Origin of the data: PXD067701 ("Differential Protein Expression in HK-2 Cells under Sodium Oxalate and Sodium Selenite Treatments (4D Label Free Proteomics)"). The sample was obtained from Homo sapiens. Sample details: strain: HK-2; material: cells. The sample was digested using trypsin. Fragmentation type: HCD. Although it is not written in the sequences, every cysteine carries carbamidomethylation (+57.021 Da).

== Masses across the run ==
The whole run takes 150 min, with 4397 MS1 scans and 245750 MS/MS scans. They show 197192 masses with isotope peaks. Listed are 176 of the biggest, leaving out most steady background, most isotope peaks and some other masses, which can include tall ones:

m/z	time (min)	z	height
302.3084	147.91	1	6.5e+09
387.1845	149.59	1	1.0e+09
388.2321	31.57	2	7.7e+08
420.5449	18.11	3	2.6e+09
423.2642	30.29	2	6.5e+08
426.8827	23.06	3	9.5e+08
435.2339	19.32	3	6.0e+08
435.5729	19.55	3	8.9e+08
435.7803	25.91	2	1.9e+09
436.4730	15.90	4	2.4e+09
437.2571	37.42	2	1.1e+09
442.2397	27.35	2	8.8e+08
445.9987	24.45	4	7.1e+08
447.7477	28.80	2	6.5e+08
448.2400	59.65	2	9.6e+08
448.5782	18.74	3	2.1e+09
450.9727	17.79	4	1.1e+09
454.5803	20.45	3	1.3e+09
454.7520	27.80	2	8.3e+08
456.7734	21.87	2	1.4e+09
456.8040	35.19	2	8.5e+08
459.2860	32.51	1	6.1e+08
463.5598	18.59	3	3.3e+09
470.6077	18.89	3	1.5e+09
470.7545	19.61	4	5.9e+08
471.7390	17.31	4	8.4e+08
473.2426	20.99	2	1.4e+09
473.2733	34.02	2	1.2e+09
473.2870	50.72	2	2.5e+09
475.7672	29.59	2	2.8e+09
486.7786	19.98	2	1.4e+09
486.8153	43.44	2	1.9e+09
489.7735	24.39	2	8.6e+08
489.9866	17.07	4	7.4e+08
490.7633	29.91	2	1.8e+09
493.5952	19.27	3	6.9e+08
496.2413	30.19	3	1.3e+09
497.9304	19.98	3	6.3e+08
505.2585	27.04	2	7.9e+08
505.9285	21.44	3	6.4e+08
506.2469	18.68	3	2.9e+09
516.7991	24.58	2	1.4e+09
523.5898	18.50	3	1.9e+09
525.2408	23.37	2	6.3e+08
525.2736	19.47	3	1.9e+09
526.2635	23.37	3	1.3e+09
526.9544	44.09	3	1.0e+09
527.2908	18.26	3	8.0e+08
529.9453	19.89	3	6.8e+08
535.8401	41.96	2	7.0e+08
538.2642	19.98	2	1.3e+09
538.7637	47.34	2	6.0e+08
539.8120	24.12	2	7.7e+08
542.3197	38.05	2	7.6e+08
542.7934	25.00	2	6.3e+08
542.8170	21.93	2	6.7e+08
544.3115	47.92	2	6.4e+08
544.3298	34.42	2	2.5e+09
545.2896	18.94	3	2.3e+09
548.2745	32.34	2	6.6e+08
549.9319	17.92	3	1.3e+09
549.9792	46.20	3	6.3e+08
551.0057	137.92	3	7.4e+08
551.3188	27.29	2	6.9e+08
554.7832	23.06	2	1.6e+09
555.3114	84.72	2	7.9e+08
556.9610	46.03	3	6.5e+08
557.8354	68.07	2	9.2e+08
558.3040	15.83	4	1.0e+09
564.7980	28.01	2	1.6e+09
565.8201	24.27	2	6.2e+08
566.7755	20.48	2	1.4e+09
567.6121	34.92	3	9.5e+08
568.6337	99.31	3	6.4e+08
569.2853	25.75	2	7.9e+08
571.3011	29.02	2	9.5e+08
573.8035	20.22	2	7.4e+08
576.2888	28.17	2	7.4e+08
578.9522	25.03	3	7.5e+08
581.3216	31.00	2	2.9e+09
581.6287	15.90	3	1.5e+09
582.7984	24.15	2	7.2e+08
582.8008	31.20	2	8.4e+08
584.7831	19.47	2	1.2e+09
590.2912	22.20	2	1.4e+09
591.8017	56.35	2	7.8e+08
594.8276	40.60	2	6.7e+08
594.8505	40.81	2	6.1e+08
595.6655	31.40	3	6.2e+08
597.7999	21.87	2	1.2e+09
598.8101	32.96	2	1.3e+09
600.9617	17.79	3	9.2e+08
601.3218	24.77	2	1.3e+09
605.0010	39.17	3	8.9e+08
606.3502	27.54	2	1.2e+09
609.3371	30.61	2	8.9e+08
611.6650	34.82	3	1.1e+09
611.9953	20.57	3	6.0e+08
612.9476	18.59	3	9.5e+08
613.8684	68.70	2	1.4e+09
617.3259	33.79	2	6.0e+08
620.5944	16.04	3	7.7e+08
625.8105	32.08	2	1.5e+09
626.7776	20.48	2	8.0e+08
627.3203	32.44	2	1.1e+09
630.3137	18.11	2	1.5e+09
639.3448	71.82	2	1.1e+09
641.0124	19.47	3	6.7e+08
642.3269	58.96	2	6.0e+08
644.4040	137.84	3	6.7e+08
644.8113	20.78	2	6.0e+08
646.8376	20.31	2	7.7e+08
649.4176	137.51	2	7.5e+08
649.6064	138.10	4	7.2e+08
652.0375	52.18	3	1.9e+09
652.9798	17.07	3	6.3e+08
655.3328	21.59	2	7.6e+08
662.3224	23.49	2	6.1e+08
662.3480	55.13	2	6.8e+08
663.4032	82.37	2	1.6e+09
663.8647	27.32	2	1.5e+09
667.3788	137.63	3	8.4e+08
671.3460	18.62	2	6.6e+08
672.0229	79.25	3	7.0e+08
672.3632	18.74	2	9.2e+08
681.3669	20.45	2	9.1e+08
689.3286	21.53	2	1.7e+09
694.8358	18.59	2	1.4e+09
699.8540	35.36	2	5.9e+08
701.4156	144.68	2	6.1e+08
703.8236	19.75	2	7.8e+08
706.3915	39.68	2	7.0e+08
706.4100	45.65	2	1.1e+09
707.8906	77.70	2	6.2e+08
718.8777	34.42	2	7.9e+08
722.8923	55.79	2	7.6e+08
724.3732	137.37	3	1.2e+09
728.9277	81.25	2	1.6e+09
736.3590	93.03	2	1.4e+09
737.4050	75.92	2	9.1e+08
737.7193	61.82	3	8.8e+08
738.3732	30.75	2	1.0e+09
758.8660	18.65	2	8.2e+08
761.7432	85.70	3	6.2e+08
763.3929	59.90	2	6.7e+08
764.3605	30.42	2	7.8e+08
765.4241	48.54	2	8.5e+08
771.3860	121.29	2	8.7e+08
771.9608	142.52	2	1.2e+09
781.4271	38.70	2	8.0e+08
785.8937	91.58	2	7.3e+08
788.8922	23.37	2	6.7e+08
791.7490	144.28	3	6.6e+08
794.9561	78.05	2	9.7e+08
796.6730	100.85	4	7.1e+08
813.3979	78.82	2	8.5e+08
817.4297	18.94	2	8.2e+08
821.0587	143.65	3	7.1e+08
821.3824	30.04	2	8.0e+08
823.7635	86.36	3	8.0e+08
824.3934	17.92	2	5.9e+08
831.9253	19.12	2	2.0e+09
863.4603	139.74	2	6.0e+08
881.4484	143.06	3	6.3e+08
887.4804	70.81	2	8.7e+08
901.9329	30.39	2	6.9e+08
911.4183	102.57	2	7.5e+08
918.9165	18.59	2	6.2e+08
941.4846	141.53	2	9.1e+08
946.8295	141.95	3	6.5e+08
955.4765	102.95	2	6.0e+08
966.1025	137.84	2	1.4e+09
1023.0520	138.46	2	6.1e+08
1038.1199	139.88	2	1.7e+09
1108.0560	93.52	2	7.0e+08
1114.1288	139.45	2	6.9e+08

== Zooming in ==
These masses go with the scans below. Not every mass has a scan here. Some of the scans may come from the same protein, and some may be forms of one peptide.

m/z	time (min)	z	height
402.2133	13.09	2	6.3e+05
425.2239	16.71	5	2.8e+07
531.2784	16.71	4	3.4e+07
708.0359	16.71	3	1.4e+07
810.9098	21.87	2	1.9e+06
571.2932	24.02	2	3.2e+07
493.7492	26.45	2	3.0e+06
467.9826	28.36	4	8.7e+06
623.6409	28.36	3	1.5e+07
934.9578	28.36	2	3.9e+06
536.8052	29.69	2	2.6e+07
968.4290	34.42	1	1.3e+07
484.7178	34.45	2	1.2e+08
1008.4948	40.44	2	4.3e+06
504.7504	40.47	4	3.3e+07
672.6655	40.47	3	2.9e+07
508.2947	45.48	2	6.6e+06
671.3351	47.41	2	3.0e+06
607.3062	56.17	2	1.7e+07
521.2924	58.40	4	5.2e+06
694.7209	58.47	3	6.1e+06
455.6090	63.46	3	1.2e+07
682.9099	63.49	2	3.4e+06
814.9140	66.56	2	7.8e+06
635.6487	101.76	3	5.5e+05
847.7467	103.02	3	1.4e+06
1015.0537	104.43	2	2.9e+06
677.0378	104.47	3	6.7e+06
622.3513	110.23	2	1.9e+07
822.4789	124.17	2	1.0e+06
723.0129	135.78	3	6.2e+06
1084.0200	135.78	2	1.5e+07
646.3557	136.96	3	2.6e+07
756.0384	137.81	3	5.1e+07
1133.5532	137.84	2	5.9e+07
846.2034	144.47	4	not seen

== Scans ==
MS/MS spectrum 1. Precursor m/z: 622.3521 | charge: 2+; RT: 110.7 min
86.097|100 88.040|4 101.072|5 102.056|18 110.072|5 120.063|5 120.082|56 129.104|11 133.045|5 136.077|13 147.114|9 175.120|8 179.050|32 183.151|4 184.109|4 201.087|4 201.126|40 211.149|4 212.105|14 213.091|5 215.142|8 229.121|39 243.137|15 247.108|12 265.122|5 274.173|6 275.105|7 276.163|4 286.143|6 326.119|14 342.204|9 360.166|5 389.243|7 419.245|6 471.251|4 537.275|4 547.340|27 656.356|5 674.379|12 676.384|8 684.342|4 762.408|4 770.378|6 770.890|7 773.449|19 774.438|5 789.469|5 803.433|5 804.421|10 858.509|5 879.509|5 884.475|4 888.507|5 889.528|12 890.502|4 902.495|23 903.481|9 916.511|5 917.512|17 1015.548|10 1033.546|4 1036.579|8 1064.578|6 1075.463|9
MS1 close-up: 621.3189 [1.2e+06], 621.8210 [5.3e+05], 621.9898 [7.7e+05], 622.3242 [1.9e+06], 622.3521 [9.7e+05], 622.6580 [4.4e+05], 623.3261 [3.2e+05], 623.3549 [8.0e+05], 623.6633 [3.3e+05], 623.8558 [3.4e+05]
Fragment assignments: 86.097 [imm L/I] | 88.040 [a1] | 102.056 [imm E] | 129.104 [y1-H2O] | 147.114 [y1] | 201.126 [a2] | 229.121 [b2] | 276.163 [y2] | 286.143 [internal VAD] | 342.204 [b3] | 389.243 [y3] | 471.251 [b4] | 674.379 [y6] | 773.449 [y7] | 884.475 [y8-H2O] | 902.495 [y8]
Top candidate: DLLEVADVLEK
Reliability: 0.99

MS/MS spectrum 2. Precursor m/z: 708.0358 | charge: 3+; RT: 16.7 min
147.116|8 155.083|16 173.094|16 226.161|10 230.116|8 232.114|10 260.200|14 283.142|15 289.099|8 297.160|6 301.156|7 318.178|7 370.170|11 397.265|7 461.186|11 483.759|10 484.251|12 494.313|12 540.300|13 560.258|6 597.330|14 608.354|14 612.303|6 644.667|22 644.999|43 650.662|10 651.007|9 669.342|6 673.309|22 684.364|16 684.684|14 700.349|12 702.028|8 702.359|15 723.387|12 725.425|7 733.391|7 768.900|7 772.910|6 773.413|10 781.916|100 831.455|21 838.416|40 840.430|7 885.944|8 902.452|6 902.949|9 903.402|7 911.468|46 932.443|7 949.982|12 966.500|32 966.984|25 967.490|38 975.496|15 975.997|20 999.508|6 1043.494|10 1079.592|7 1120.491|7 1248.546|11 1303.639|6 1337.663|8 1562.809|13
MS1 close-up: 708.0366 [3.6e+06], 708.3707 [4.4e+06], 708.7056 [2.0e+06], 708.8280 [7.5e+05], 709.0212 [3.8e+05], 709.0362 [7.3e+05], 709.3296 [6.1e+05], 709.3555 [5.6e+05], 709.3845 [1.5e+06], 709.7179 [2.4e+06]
Fragment assignments: 147.116 [y1] | 155.083 [b2-H2O] | 173.094 [b2] | 230.116 [internal TQ] | 260.200 [y2] | 283.142 [b3-H2O] | 289.099 [internal QC] | 301.156 [b3] | 397.265 [y3] | 461.186 [b4] | 483.759 [y8(2+)] | 494.313 [y4] | 540.300 [y9(2+)] | 560.258 [b5] | 597.330 [internal PKEEI] | 608.354 [y5] | 669.342 [y11(2+)] | 700.349 [b12(2+)] | 702.028 [p-H2O(3+)] | 702.359 [p-NH3(3+)] | 723.387 [y6] | 725.425 [internal PKEEIK] | 733.391 [y12(2+)] | 772.910 [y13-H2O(2+)] | 773.413 [y13-NH3(2+)] | 781.916 [y13(2+)] | 831.455 [y14(2+)] | 838.416 [y7] | 902.452 [y15-H2O(2+)] | 902.949 [y15-NH3(2+)] | 911.468 [y15(2+)] | 966.500 [y8] | 966.984 [y16-NH3(2+)] | 967.490 [y16-NH3(2+) isotope] | 975.496 [y16(2+)] | 975.997 [y16(2+) isotope] | 1043.494 [b9] | 1079.592 [y9] | 1337.663 [y11] | 1562.809 [y13]
Top candidate: ATQCVPKEEIKDDNPHLK
Reliability: 0.99

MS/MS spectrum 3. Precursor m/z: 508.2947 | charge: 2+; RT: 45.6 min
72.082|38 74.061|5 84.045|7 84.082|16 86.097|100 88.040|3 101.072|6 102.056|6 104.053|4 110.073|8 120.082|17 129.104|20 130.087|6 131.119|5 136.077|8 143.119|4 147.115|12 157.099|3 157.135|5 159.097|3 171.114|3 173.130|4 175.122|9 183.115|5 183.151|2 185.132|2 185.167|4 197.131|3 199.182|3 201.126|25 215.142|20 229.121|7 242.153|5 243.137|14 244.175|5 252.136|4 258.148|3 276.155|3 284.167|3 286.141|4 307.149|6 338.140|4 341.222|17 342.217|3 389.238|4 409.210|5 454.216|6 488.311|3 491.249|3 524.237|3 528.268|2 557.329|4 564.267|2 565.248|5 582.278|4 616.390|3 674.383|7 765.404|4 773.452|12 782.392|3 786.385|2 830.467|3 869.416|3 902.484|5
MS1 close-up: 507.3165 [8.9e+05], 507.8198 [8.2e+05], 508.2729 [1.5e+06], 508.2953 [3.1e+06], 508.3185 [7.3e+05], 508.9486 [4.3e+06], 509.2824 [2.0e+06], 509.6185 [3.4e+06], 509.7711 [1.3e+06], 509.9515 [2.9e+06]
Against scan 1, the neutral mass is about 228.11 Da lighter. Recurring here: that scan's y1, y2, y3, y6, y7 and y8. Shifted by that mass: scan 1's b4 to 243.137 (b2 here).
Fragment assignments: 72.082 [imm V] | 84.045 [imm E-H2O] | 84.082 [imm K-NH3] | 86.097 [imm L/I] | 88.040 [imm D] | 102.056 [imm E] | 129.104 [y1-H2O] | 130.087 [y1-NH3] | 143.119 [internal VA-CO] | 147.115 [y1] | 171.114 [internal VA] | 201.126 [internal EV-CO] | 215.142 [a2] | 229.121 [internal EV] | 243.137 [b2] | 258.148 [y2-H2O] | 276.155 [y2] | 286.141 [internal VAD] | 389.238 [y3] | 488.311 [y4] | 528.268 [b5] | 674.383 [y6] | 773.452 [y7] | 902.484 [y8]
Top candidate: LEVADVLEK
Reliability: 0.99

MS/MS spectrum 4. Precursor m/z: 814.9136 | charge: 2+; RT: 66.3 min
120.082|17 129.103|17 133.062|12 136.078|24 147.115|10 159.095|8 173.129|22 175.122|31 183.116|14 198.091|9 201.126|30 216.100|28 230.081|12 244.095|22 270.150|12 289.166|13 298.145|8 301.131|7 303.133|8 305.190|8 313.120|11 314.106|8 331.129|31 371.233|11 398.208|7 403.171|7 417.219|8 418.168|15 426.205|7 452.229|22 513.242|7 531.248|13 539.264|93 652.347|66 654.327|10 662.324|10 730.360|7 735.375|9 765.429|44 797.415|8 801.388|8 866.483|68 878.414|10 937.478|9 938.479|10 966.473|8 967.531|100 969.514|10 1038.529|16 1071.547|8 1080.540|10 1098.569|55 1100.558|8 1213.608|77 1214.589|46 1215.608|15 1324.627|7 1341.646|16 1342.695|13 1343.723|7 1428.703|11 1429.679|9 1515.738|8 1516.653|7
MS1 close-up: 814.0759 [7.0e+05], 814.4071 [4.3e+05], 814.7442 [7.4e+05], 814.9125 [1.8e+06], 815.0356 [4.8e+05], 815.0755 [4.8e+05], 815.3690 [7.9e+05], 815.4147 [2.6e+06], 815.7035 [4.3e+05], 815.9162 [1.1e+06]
Fragment assignments: 136.078 [imm Y] | 173.129 [a2] | 175.122 [y1] | 183.116 [b2-H2O] | 198.091 [internal SQ-H2O] | 201.126 [b2] | 216.100 [internal SQ] | 244.095 [internal QD] | 270.150 [b3-H2O] | 289.166 [y2] | 303.133 [internal SSQ] | 313.120 [internal SQD-H2O] | 331.129 [internal SQD] | 398.208 [b4-H2O] | 452.229 [y3] | 513.242 [b5-H2O] | 531.248 [b5] | 539.264 [y4] | 652.347 [y5] | 662.324 [y11-H2O(2+)] | 765.429 [y6] | 866.483 [y7] | 967.531 [y8] | 1098.569 [y9] | 1213.608 [y10] | 1324.627 [y11-NH3] | 1341.646 [y11] | 1428.703 [y12] | 1515.738 [y13]
Top candidate: LSSQDMTTLLSYNR
Reliability: 0.99

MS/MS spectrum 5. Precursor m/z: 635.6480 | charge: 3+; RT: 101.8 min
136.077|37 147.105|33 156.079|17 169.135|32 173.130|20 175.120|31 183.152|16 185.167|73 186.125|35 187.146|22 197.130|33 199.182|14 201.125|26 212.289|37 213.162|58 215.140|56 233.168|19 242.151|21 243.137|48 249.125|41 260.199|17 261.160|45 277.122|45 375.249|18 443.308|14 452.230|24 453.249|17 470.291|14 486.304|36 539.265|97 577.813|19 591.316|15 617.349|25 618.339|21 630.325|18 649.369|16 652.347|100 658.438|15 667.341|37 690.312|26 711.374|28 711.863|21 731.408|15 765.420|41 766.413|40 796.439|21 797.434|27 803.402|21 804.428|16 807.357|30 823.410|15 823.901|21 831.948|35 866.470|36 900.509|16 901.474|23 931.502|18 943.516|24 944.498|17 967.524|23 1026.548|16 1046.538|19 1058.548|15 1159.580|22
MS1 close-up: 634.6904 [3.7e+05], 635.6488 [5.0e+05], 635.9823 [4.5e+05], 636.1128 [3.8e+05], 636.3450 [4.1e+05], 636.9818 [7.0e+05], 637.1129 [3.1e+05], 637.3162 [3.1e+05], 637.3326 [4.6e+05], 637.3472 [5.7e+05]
Against scan 4, this peptide measures about 276.11 Da heavier. The peaks in common include that scan's y1, y3, y4, y5, y6, y7 and y8. Moved by the same mass: scan 4's b5 to 807.357 (b7 here).
Fragment assignments: 136.077 [imm Y] | 175.120 [y1] | 249.125 [a2] | 277.122 [b2] | 452.230 [y3] | 539.265 [y4] | 652.347 [y5] | 765.420 [y6] | 807.357 [b7] | 866.470 [y7] | 967.524 [y8]
Top candidate: FELSSQDMTTLLSYNR
Reliability: 0.99

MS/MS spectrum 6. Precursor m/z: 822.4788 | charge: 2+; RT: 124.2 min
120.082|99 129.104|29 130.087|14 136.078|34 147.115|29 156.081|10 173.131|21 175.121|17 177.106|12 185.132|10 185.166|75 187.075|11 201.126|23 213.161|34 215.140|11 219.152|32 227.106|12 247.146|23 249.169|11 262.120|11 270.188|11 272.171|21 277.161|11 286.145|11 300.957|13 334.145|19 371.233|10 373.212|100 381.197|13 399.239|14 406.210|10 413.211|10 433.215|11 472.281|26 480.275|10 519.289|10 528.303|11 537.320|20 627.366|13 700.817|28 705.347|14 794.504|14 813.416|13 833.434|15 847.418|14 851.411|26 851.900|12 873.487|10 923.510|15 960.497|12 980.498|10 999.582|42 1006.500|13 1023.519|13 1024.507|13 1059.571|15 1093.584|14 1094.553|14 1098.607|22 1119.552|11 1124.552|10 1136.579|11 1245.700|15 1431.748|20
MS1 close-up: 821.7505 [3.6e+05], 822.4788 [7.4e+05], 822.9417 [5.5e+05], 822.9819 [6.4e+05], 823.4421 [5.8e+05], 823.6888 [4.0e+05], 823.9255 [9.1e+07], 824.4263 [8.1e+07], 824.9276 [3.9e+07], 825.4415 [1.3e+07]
Fragment assignments: 120.082 [imm F] | 129.104 [y1-H2O] | 130.087 [y1-NH3] | 147.115 [y1] | 185.166 [a2] | 213.161 [b2] | 270.188 [b3] | 373.212 [y3] | 472.281 [y4] | 847.418 [b8] | 999.582 [y9] | 1059.571 [b10] | 1245.700 [y11] | 1431.748 [y13]
Top candidate: LVGEFVSDVLLVPEK
Reliability: 0.99

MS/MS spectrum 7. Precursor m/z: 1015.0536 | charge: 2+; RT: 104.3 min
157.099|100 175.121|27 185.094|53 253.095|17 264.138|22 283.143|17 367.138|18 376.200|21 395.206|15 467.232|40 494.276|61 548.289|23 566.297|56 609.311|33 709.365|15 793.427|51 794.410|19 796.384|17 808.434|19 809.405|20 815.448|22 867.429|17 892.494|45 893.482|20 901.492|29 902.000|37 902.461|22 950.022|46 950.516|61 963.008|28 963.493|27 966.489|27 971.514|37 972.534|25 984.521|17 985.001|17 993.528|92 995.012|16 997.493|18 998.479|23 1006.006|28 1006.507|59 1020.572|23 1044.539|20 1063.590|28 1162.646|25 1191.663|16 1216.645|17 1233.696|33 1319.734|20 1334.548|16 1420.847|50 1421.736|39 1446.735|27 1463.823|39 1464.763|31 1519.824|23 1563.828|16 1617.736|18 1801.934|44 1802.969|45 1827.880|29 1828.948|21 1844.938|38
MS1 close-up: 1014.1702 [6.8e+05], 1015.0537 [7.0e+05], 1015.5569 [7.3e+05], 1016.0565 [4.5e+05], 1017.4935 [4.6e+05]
Fragment assignments: 157.099 [a2] | 175.121 [y1] | 185.094 [b2] | 264.138 [b3-H2O] | 283.143 [internal PGQ] | 395.206 [y3] | 467.232 [b5] | 494.276 [y4] | 548.289 [b6-H2O] | 566.297 [b6] | 609.311 [y5] | 793.427 [y7] | 796.384 [b8] | 867.429 [b9] | 892.494 [y8] | 963.008 [y18-NH3(2+)] | 966.489 [b10] | 971.514 [y18(2+)] | 1006.507 [p-NH3(2+)] | 1063.590 [y9] | 1162.646 [y10] | 1216.645 [y11-NH3] | 1233.696 [y11] | 1446.735 [y13-NH3] | 1463.823 [y13]
Top candidate: SPPGQVTEAVK[Carbamyl]VAIDVGYR
Reliability: 0.90

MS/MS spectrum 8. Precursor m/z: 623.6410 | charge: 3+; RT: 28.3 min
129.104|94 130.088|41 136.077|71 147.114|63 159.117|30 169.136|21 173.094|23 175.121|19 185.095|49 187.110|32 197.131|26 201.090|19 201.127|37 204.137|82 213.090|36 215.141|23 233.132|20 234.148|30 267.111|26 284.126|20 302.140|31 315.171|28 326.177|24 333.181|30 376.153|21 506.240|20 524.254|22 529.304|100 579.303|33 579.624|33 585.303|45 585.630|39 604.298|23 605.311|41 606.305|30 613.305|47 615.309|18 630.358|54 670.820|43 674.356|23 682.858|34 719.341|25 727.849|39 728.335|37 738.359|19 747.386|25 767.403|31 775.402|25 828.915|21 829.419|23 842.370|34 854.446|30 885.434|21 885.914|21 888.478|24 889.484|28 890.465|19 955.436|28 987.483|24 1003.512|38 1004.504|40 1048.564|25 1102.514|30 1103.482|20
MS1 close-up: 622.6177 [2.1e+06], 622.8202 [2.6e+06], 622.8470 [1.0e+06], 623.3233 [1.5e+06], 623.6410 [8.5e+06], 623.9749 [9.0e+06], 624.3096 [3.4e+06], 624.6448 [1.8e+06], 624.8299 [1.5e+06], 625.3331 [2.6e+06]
Fragment assignments: 129.104 [y1-H2O] | 130.088 [y1-NH3] | 136.077 [imm Y] | 147.114 [y1] | 185.095 [a2] | 187.110 [y2-NH3] | 204.137 [y2] | 213.090 [b2] | 315.171 [y3-H2O] | 326.177 [internal PVE] | 333.181 [y3] | 376.153 [b3] | 529.304 [y5] | 630.358 [y6] | 682.858 [y12(2+)] | 719.341 [b12(2+)] | 747.386 [y13(2+)] | 828.915 [y14(2+)] | 829.419 [y14(2+) isotope] | 955.436 [b8]
Top candidate: DPYEHEALFHTPVEGK
Reliability: 0.99

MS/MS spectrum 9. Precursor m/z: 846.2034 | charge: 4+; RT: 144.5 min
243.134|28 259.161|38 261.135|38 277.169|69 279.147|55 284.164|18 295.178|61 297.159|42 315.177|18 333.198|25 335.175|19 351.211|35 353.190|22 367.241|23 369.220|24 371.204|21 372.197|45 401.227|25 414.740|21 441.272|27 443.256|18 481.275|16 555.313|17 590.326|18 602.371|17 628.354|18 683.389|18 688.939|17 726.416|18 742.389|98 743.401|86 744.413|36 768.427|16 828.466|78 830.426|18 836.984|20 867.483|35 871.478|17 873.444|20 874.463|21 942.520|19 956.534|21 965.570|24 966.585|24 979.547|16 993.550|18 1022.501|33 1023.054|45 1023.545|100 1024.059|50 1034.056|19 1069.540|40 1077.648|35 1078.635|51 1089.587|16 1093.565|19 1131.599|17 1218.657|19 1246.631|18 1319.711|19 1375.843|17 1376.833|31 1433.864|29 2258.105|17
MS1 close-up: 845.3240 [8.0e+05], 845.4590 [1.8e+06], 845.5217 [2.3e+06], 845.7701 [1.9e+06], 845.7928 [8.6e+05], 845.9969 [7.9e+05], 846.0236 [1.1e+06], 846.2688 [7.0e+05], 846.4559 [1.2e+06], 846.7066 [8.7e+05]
Fragment assignments: 414.740 [y7(2+)] | 481.275 [b5] | 602.371 [y5] | 828.466 [y7] | 867.483 [b9] | 942.520 [y8] | 1023.054 [y18(2+)] | 1089.587 [y9] | 1093.565 [b11] | 1319.711 [b13-H2O]
Top candidate: GPNLVESAVPEMIPPTLFGLTEFNPEIQVSR
Reliability: 0.60
Not ruled out: other, probability 0.40

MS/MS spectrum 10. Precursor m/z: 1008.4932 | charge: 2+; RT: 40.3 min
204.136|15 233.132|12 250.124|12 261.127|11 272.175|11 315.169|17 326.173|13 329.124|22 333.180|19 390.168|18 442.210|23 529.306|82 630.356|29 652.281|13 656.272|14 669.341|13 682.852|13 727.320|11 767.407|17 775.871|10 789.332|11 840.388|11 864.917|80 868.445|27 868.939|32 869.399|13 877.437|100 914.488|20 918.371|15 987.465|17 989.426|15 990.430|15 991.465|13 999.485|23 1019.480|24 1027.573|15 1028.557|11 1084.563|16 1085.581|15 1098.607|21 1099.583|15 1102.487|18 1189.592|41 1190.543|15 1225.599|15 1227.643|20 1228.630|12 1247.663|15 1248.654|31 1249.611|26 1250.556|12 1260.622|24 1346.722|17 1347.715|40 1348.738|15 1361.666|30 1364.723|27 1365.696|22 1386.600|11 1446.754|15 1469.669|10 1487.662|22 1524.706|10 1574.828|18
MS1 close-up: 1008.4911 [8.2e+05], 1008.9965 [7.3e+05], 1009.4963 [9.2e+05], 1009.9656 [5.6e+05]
Relative to scan 8, the neutral mass is about 147.07 Da heavier. The peaks in common include that scan's y2, y3, y5, y6 and y12(2+). Shifted by that mass: scan 8's b8 to 1102.487 (b9 here).
Fragment assignments: 204.136 [y2] | 315.169 [y3-H2O] | 326.173 [internal PVE] | 333.180 [y3] | 390.168 [internal PYE] | 529.306 [y5] | 630.356 [y6] | 656.272 [internal PYEHE] | 682.852 [y12(2+)] | 767.407 [y7] | 789.332 [b6] | 868.445 [y15-H2O(2+)] | 868.939 [y15-NH3(2+)] | 877.437 [y15(2+)] | 914.488 [y8] | 918.371 [b7] | 989.426 [b8] | 990.430 [b8 isotope] | 999.485 [p-H2O(2+)] | 1027.573 [y9] | 1098.607 [y10] | 1102.487 [b9] | 1227.643 [y11] | 1346.722 [y12-H2O] | 1364.723 [y12] | 1386.600 [b11] | 1469.669 [b12-H2O] | 1487.662 [b12]
Top candidate: FDPYEHEALFHTPVEGK
Reliability: 0.99

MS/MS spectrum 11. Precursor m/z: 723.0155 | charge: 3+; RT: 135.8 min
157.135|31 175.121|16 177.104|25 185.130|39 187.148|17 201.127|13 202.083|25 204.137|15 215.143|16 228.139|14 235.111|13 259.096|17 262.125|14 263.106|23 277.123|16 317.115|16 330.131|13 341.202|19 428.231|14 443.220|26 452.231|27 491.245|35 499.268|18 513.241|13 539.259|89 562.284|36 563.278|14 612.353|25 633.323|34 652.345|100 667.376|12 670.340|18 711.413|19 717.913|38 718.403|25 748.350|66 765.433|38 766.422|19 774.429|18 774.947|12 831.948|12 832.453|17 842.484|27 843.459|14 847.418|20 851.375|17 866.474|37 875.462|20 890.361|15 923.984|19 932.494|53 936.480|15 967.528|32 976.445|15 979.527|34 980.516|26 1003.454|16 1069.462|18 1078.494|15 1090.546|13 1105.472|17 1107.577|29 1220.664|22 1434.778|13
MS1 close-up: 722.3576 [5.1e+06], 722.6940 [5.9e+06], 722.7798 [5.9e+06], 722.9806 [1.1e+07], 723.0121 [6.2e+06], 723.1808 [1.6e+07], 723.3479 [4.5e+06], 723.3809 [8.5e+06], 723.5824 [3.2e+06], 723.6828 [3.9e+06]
Against scan 5, the neutral mass is about 262.10 Da heavier. The peaks in common include that scan's y1, y3, y4, y5, y6, y7 and y8. Moved by the same mass: that scan's b7 to 1069.462 (b9 here).
Fragment assignments: 175.121 [y1] | 235.111 [a2] | 263.106 [b2] | 452.231 [y3] | 539.259 [y4] | 652.345 [y5] | 765.433 [y6] | 866.474 [y7] | 967.528 [y8] | 1069.462 [b9]
Top candidate: FDFELSSQDMTTLLSYNR
Reliability: 0.99

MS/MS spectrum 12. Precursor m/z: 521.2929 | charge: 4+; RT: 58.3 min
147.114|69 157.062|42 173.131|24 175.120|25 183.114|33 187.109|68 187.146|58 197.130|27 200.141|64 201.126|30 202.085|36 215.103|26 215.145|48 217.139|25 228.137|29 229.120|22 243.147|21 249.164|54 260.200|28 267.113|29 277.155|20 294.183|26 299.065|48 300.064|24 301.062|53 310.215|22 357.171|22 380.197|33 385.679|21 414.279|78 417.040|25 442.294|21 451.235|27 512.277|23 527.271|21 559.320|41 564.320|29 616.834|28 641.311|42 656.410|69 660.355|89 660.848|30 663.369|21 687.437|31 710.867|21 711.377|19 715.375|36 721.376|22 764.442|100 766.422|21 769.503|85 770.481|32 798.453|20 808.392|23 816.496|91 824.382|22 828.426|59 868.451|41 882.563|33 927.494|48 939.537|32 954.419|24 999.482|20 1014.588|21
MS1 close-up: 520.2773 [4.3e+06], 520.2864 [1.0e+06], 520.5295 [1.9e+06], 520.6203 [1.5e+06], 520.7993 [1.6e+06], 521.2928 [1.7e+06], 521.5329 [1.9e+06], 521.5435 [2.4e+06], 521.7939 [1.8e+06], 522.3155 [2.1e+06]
Fragment assignments: 147.114 [y1] | 202.085 [b2] | 260.200 [y2] | 357.171 [b6(2+)] | 414.279 [y4] | 656.410 [y6] | 769.503 [y7] | 824.382 [b7-NH3] | 882.563 [y8]
Top candidate: SNFNHLQVEMILNKPGLK
Reliability: 0.90

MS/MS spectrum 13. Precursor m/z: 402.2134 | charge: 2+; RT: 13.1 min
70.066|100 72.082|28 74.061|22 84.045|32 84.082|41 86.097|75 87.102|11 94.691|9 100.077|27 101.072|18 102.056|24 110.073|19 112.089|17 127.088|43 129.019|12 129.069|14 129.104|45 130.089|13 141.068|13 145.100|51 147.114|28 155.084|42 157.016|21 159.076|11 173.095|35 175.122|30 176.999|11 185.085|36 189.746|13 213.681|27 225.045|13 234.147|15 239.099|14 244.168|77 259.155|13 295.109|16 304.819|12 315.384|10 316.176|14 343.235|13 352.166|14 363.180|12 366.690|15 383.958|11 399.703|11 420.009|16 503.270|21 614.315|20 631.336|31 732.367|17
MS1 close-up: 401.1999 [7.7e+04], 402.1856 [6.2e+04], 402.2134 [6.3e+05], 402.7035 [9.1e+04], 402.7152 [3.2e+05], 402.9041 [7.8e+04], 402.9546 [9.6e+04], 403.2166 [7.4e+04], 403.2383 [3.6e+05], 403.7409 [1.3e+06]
Fragment assignments: 70.066 [imm P] | 72.082 [imm V] | 74.061 [imm T] | 84.045 [imm Q-NH3] | 84.082 [imm K-NH3] | 101.072 [imm Q] | 129.104 [y1-H2O] | 130.089 [y1-NH3] | 145.100 [a2] | 147.114 [y1] | 155.084 [b2-H2O] | 173.095 [b2] | 244.168 [y2] | 343.235 [y3] | 366.690 [y6(2+)] | 503.270 [y4] | 631.336 [y5] | 732.367 [y6]
Top candidate: ATQCVPK
Reliability: 0.99

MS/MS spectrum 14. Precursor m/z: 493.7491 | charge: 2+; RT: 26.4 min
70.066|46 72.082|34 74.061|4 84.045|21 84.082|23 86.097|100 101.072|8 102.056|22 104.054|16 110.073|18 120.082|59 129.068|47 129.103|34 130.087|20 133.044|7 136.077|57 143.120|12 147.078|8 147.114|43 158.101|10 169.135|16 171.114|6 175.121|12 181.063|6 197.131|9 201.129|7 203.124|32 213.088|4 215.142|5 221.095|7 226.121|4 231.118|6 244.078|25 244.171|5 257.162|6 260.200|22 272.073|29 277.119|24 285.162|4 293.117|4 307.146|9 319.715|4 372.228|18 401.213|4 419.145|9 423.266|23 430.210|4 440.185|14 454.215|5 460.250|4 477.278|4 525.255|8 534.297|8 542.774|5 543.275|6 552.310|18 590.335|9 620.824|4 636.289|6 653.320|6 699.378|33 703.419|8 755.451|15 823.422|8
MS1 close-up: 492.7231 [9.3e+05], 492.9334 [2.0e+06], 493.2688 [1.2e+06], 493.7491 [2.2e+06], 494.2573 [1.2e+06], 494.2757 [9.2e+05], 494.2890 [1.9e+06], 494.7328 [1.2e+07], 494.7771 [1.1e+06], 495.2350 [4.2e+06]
Fragment assignments: 84.045 [imm Q-NH3] | 84.082 [imm K-NH3] | 86.097 [imm L/I] | 101.072 [imm Q] | 120.082 [imm F] | 129.103 [y1-H2O] | 130.087 [y1-NH3] | 133.044 [imm C(cam)] | 136.077 [imm Y] | 147.114 [y1] | 221.095 [b2] | 307.146 [y2] | 454.215 [y3] | 525.255 [y4] | 636.289 [y5-NH3] | 653.320 [y5] | 823.422 [y7]
Top candidate: YGIQAFCK
Reliability: 0.95

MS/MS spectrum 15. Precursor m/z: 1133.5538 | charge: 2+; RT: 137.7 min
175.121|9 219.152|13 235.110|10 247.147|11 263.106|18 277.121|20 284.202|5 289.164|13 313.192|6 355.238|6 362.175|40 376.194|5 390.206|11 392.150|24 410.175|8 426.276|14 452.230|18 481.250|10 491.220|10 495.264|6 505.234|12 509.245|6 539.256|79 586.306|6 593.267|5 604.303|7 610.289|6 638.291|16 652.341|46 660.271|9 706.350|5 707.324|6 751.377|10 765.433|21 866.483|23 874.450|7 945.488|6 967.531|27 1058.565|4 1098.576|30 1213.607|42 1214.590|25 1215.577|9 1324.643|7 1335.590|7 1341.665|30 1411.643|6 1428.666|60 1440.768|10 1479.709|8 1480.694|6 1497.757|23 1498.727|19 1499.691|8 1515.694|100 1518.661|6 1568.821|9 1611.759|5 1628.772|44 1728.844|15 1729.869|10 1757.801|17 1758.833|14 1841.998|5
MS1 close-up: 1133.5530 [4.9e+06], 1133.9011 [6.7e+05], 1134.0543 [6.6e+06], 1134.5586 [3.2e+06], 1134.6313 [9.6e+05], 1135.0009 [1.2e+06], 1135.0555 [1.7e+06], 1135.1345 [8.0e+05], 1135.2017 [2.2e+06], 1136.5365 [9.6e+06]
Relative to scan 11, the neutral mass is about 99.07 Da heavier. Shared peaks include that scan's y1, y3, y4, y5, y6, y7 and y8. Moved by the same mass: scan 11's b2 to 362.175 (b3 here).
Fragment assignments: 175.121 [y1] | 219.152 [a2] | 235.110 [internal FD-CO] | 247.147 [b2] | 263.106 [internal FD] | 277.121 [internal FE] | 289.164 [y2] | 362.175 [b3] | 390.206 [internal FEL] | 392.150 [internal DFE] | 410.175 [internal FDF] | 452.230 [y3] | 481.250 [a4] | 505.234 [internal DFEL] | 509.245 [b4] | 539.256 [y4] | 610.289 [a5] | 638.291 [b5] | 652.341 [y5] | 706.350 [y12-NH3(2+)] | 751.377 [b6] | 765.433 [y6] | 866.483 [y7] | 967.531 [y8] | 1098.576 [y9] | 1213.607 [y10] | 1324.643 [y11-NH3] | 1341.665 [y11] | 1411.643 [y12-NH3] | 1428.666 [y12] | 1498.727 [y13-NH3] | 1611.759 [y14-NH3]
Top candidate: VFDFELSSQDMTTLLSYNR
Reliability: 0.99
Likely interfering peptide: GLIAAICAGPTALLAHEIGFGSK, charge 2, m/z 1134.13; its peaks: 284.202 [b3] | 355.238 [b4] | 426.276 [b5] | 495.264 [y5] | 874.450 [y8] | 945.488 [y9]

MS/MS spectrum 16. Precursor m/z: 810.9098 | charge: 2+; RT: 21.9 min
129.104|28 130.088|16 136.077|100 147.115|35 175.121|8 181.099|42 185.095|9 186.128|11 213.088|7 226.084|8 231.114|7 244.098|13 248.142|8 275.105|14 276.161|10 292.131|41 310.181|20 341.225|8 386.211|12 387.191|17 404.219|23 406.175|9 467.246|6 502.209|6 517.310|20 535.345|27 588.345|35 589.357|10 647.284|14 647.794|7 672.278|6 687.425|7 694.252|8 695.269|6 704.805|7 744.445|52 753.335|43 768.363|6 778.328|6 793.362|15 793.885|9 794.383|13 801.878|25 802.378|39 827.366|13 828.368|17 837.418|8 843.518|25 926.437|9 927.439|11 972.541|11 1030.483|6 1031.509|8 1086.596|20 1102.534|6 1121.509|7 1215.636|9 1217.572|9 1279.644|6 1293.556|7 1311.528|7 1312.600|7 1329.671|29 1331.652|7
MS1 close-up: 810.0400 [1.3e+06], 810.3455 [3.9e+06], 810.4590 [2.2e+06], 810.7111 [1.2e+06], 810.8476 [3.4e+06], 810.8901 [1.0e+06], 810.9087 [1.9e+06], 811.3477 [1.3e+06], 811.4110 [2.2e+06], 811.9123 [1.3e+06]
Fragment assignments: 129.104 [y1-H2O] | 130.088 [y1-NH3] | 136.077 [imm Y] | 147.115 [y1] | 226.084 [internal NE-H2O] | 244.098 [internal NE] | 275.105 [b2-NH3] | 276.161 [y2] | 292.131 [b2] | 341.225 [internal GVAI] | 386.211 [y3-H2O] | 387.191 [y3-NH3] | 404.219 [y3] | 406.175 [b3] | 517.310 [y4] | 588.345 [y5] | 687.425 [y6] | 744.445 [y7] | 801.878 [p-H2O(2+)] | 802.378 [p-NH3(2+)] | 843.518 [y8] | 972.541 [y9] | 1086.596 [y10] | 1215.636 [y11] | 1217.572 [b11] | 1329.671 [y12]
Top candidate: YQNENEVGVAIQEK
Reliability: 0.99

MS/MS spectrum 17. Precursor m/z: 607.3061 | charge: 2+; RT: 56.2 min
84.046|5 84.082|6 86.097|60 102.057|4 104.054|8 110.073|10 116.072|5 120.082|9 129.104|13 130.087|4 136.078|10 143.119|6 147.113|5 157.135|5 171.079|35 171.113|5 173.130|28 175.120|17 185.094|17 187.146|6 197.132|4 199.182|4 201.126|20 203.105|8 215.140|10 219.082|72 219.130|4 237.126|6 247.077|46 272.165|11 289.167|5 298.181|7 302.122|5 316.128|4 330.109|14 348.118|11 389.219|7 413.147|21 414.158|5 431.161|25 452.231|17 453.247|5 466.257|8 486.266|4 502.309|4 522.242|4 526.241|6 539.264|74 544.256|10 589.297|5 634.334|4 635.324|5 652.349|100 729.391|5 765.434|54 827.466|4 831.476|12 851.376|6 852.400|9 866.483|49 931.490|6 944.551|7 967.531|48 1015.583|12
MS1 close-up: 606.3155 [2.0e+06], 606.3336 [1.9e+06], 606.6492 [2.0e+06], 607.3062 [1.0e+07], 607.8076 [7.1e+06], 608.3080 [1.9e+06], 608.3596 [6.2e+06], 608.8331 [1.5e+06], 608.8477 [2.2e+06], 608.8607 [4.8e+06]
Relative to scan 4, this peptide measures about 415.21 Da lighter. Recurring here: that scan's y1, y2, y3, y4, y5, y6, y7 and y8.
Fragment assignments: 86.097 [imm L/I] | 104.054 [imm M] | 136.078 [imm Y] | 173.130 [internal LS-CO] | 175.120 [y1] | 185.094 [internal TT-H2O] | 187.146 [internal TL-CO] | 197.132 [internal TL-H2O] | 201.126 [internal LS] | 203.105 [internal TT] | 215.140 [internal TL] | 219.082 [a2] | 247.077 [b2] | 289.167 [y2] | 431.161 [b4-H2O] | 452.231 [y3] | 522.242 [y4-NH3] | 539.264 [y4] | 634.334 [y5-H2O] | 635.324 [y5-NH3] | 652.349 [y5] | 765.434 [y6] | 866.483 [y7] | 967.531 [y8]
Top candidate: DMTTLLSYNR
Reliability: 0.99

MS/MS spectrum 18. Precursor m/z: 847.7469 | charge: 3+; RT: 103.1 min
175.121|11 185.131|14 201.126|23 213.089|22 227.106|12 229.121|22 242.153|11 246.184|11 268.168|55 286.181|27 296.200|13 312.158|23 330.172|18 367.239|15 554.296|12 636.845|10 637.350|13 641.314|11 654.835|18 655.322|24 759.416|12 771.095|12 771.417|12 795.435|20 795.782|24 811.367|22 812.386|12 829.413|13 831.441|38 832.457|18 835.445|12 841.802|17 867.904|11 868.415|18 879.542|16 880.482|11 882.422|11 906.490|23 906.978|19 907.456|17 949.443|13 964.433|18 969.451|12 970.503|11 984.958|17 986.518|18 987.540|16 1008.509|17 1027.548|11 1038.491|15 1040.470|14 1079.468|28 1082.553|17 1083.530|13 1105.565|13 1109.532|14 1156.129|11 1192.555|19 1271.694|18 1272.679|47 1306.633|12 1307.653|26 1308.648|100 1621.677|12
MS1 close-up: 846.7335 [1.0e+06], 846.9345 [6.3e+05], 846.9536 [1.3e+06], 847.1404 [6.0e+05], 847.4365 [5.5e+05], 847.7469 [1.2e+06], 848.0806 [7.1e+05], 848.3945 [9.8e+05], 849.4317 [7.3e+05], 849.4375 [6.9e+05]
Fragment assignments: 175.121 [y1] | 213.089 [b2-H2O] | 312.158 [b3-H2O] | 330.172 [b3] | 554.296 [y4] | 641.314 [y5] | 811.367 [y13(2+)] | 867.904 [y14(2+)] | 949.443 [y15(2+)] | 964.433 [y7] | 984.958 [y16(2+)] | 987.540 [b9-H2O] | 1040.470 [y17-NH3(2+)] | 1192.555 [y9]
Top candidate: ETVLQAYISNDLLDCYSHNQR as its M+2 isotope
Reliability: 0.90

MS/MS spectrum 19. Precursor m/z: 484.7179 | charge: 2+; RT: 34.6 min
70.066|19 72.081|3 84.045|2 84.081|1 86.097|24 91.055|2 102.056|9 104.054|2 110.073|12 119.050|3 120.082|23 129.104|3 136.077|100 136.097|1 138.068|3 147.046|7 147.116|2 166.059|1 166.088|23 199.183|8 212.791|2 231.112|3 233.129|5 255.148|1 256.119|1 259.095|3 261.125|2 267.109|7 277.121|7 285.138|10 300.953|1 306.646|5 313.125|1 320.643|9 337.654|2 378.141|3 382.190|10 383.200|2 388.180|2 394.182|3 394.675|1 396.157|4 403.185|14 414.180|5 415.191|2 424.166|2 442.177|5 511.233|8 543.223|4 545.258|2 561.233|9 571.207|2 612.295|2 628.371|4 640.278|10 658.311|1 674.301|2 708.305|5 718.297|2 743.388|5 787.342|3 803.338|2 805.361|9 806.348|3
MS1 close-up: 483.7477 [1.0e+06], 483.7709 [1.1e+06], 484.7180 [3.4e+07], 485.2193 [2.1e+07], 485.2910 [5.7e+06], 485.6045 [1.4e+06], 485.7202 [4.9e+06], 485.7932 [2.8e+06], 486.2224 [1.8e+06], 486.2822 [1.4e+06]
Fragment assignments: 70.066 [imm P] | 84.045 [imm E-H2O] | 102.056 [imm E] | 110.073 [imm H] | 120.082 [imm F] | 136.077 [imm Y] | 166.088 [y1] | 233.129 [a2] | 259.095 [internal EE] | 261.125 [b2] | 267.109 [internal HE] | 277.121 [y2-H2O] | 285.138 [internal FH] | 337.654 [b5(2+)] | 382.190 [internal PFH] | 394.182 [y6-H2O(2+)] | 396.157 [internal HEE] | 403.185 [y6(2+)] | 414.180 [internal FHE] | 511.233 [internal PFHE] | 543.223 [y4-H2O] | 545.258 [b4] | 561.233 [y4] | 640.278 [internal PFHEE] | 674.301 [b5] | 708.305 [y5] | 787.342 [y6-H2O] | 803.338 [b6] | 805.361 [y6]
Top candidate: YPFHEEF
Reliability: 0.99

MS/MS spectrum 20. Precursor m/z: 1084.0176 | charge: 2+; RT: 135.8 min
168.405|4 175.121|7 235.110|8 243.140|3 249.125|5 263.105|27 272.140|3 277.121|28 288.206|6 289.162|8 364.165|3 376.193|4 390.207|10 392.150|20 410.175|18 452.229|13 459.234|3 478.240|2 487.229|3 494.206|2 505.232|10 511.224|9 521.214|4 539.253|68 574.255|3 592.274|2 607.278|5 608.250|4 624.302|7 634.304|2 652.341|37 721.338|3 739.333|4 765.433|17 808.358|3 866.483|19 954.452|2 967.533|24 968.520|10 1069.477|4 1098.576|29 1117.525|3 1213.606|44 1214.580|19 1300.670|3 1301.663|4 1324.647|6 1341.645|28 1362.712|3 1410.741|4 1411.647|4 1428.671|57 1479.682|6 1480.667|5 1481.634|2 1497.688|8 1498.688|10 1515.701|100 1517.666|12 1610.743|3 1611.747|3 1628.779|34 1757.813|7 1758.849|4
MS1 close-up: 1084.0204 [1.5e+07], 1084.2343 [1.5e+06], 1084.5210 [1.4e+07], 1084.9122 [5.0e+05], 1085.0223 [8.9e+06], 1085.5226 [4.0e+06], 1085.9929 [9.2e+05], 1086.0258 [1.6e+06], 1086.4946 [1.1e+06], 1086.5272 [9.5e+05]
The same neutral mass as scan 11, in a different charge state and at about the same time. The peaks in common include scan 11's b9, y1, y3, y4, y5, y6, y7 and y8.
Fragment assignments: 175.121 [y1] | 235.110 [a2] | 249.125 [internal FE-CO] | 263.105 [b2] | 272.140 [y2-NH3] | 277.121 [internal FE] | 289.162 [y2] | 390.207 [internal FEL] | 392.150 [internal DFE] | 410.175 [b3] | 452.229 [y3] | 505.232 [internal DFEL] | 521.214 [b4-H2O] | 539.253 [y4] | 634.304 [b5-H2O] | 652.341 [y5] | 721.338 [b6-H2O] | 739.333 [b6] | 765.433 [y6] | 808.358 [b7-H2O] | 866.483 [y7] | 967.533 [y8] | 1069.477 [b9] | 1098.576 [y9] | 1213.606 [y10] | 1324.647 [y11-NH3] | 1341.645 [y11] | 1411.647 [y12-NH3] | 1428.671 [y12] | 1497.688 [y13-H2O] | 1498.688 [y13-NH3] | 1515.701 [y13] | 1610.743 [b14-H2O] | 1611.747 [b14-NH3] | 1628.779 [b14] | 1757.813 [y15]
Top candidate: FDFELSSQDMTTLLSYNR
Reliability: 0.99

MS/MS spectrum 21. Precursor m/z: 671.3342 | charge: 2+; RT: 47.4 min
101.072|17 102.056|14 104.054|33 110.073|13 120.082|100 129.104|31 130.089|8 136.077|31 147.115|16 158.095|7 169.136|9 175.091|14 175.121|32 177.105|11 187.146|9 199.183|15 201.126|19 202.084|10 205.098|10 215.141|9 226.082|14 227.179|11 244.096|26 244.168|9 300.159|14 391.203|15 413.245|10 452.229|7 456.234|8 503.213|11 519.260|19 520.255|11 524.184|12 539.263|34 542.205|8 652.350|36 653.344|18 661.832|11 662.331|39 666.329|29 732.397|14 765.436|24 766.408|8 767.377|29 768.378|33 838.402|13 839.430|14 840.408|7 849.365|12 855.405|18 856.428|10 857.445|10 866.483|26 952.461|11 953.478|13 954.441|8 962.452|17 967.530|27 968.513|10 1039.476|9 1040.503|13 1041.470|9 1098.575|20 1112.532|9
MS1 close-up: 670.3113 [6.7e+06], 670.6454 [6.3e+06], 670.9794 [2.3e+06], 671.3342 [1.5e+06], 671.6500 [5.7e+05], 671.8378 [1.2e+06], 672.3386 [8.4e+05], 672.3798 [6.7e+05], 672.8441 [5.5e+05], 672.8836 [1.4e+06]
Relative to scan 17, this peptide measures about 128.06 Da heavier. Shared peaks include that scan's y1, y3, y4, y5, y6, y7 and y8.
Fragment assignments: 101.072 [a1] | 104.054 [imm M] | 136.077 [imm Y] | 158.095 [y1-NH3] | 175.121 [y1] | 226.082 [b2-H2O] | 244.096 [b2] | 452.229 [y3] | 539.263 [y4] | 652.350 [y5] | 662.331 [p-H2O(2+)] | 765.436 [y6] | 866.483 [y7] | 967.530 [y8] | 1098.575 [y9]
Top candidate: QDMTTLLSYNR
Reliability: 0.99

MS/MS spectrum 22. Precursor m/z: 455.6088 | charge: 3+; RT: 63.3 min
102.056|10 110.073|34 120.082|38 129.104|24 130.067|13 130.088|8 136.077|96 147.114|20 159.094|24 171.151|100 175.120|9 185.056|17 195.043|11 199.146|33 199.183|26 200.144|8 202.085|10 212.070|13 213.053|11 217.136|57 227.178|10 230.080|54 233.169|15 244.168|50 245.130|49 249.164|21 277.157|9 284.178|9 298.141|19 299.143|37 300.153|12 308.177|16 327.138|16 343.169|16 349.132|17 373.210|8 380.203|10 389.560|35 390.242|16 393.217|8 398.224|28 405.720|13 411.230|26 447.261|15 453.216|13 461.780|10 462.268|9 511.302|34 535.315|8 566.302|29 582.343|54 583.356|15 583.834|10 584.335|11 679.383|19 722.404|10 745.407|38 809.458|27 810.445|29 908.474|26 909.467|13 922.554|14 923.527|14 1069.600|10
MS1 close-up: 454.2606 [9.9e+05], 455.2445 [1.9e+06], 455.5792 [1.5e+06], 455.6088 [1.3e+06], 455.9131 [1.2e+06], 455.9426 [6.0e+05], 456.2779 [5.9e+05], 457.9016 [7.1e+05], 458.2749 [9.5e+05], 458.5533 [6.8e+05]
Fragment assignments: 102.056 [imm E] | 110.073 [imm H] | 120.082 [imm F] | 129.104 [y1-H2O] | 130.088 [y1-NH3] | 147.114 [y1] | 171.151 [a2] | 199.146 [b2] | 244.168 [y2] | 389.560 [y10(3+)] | 453.216 [internal SVEH] | 461.780 [y8(2+)] | 535.315 [y9(2+)] | 583.834 [y10(2+)] | 584.335 [y10(2+) isotope] | 809.458 [y7] | 922.554 [y8] | 1069.600 [y9]
Top candidate: VVPFISVEHIPK
Reliability: 0.99

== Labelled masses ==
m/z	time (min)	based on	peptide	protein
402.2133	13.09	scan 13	ATQCVPK	GRPEL1
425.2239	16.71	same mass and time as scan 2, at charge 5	ATQCVPKEEIKDDNPHLK	GRPEL1
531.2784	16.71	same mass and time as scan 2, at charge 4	ATQCVPKEEIKDDNPHLK	GRPEL1
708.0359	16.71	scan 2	ATQCVPKEEIKDDNPHLK	GRPEL1
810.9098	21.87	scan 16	YQNENEVGVAIQEK	AKR1B1
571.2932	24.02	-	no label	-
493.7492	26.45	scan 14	YGIQAFCK	GRPEL1
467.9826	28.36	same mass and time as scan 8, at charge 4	DPYEHEALFHTPVEGK	GRPEL1
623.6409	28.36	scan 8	DPYEHEALFHTPVEGK	GRPEL1
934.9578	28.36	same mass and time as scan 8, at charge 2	DPYEHEALFHTPVEGK	GRPEL1
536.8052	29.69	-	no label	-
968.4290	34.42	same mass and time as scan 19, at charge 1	YPFHEEF	AKR1B1
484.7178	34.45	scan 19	YPFHEEF	AKR1B1
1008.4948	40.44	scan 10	FDPYEHEALFHTPVEGK	GRPEL1
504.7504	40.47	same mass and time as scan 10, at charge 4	FDPYEHEALFHTPVEGK	GRPEL1
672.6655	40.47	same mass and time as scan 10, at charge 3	FDPYEHEALFHTPVEGK	GRPEL1
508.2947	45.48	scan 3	LEVADVLEK	GRPEL1
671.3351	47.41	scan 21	QDMTTLLSYNR	AKR1B1
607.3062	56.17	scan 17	DMTTLLSYNR	AKR1B1
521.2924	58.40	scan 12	SNFNHLQVEMILNKPGLK	AKR1B1
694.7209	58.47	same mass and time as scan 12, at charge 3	SNFNHLQVEMILNKPGLK	AKR1B1
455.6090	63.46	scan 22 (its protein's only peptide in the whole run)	VVPFISVEHIPK	GFRA1 (rests on one peptide)
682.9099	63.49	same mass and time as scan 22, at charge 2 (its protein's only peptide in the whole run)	VVPFISVEHIPK	GFRA1 (rests on one peptide)
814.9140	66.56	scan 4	LSSQDMTTLLSYNR	AKR1B1
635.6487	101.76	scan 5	FELSSQDMTTLLSYNR	AKR1B1
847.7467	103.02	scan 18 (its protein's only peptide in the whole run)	ETVLQAYISNDLLDCYSHNQR as its M+2 isotope	ARMC9 (rests on one peptide)
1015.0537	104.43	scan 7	SPPGQVTEAVK[Carbamyl]VAIDVGYR	AKR1B1
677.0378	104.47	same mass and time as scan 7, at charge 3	SPPGQVTEAVK[Carbamyl]VAIDVGYR	AKR1B1
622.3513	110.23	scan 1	DLLEVADVLEK	GRPEL1
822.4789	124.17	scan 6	LVGEFVSDVLLVPEK	APLP2
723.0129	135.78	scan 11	FDFELSSQDMTTLLSYNR	AKR1B1
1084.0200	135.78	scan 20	FDFELSSQDMTTLLSYNR	AKR1B1
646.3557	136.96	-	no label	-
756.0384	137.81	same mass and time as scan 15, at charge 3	VFDFELSSQDMTTLLSYNR	AKR1B1
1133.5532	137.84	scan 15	VFDFELSSQDMTTLLSYNR	AKR1B1
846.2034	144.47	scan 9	GPNLVESAVPEMIPPTLFGLTEFNPEIQVSR (uncertain)	RCC1L, if the peptide is right

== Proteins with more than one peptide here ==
- Scans 1, 2, 3, 8, 10, 13 and 14: 7 peptides of GrpE protein homolog 1, mitochondrial (GRPEL1, Q9HAV7). These scans cover residues 102-138 and 170-186 of its 217 residues.
- Scans 4, 5, 7, 11, 12, 15, 16, 17, 19, 20 and 21: 10 peptides of Aldo-keto reductase family 1 member B1 (AKR1B1, P15121). These scans cover residues 23-41, 49-62, 160-177, 276-294 and 310-316 of its 316 residues.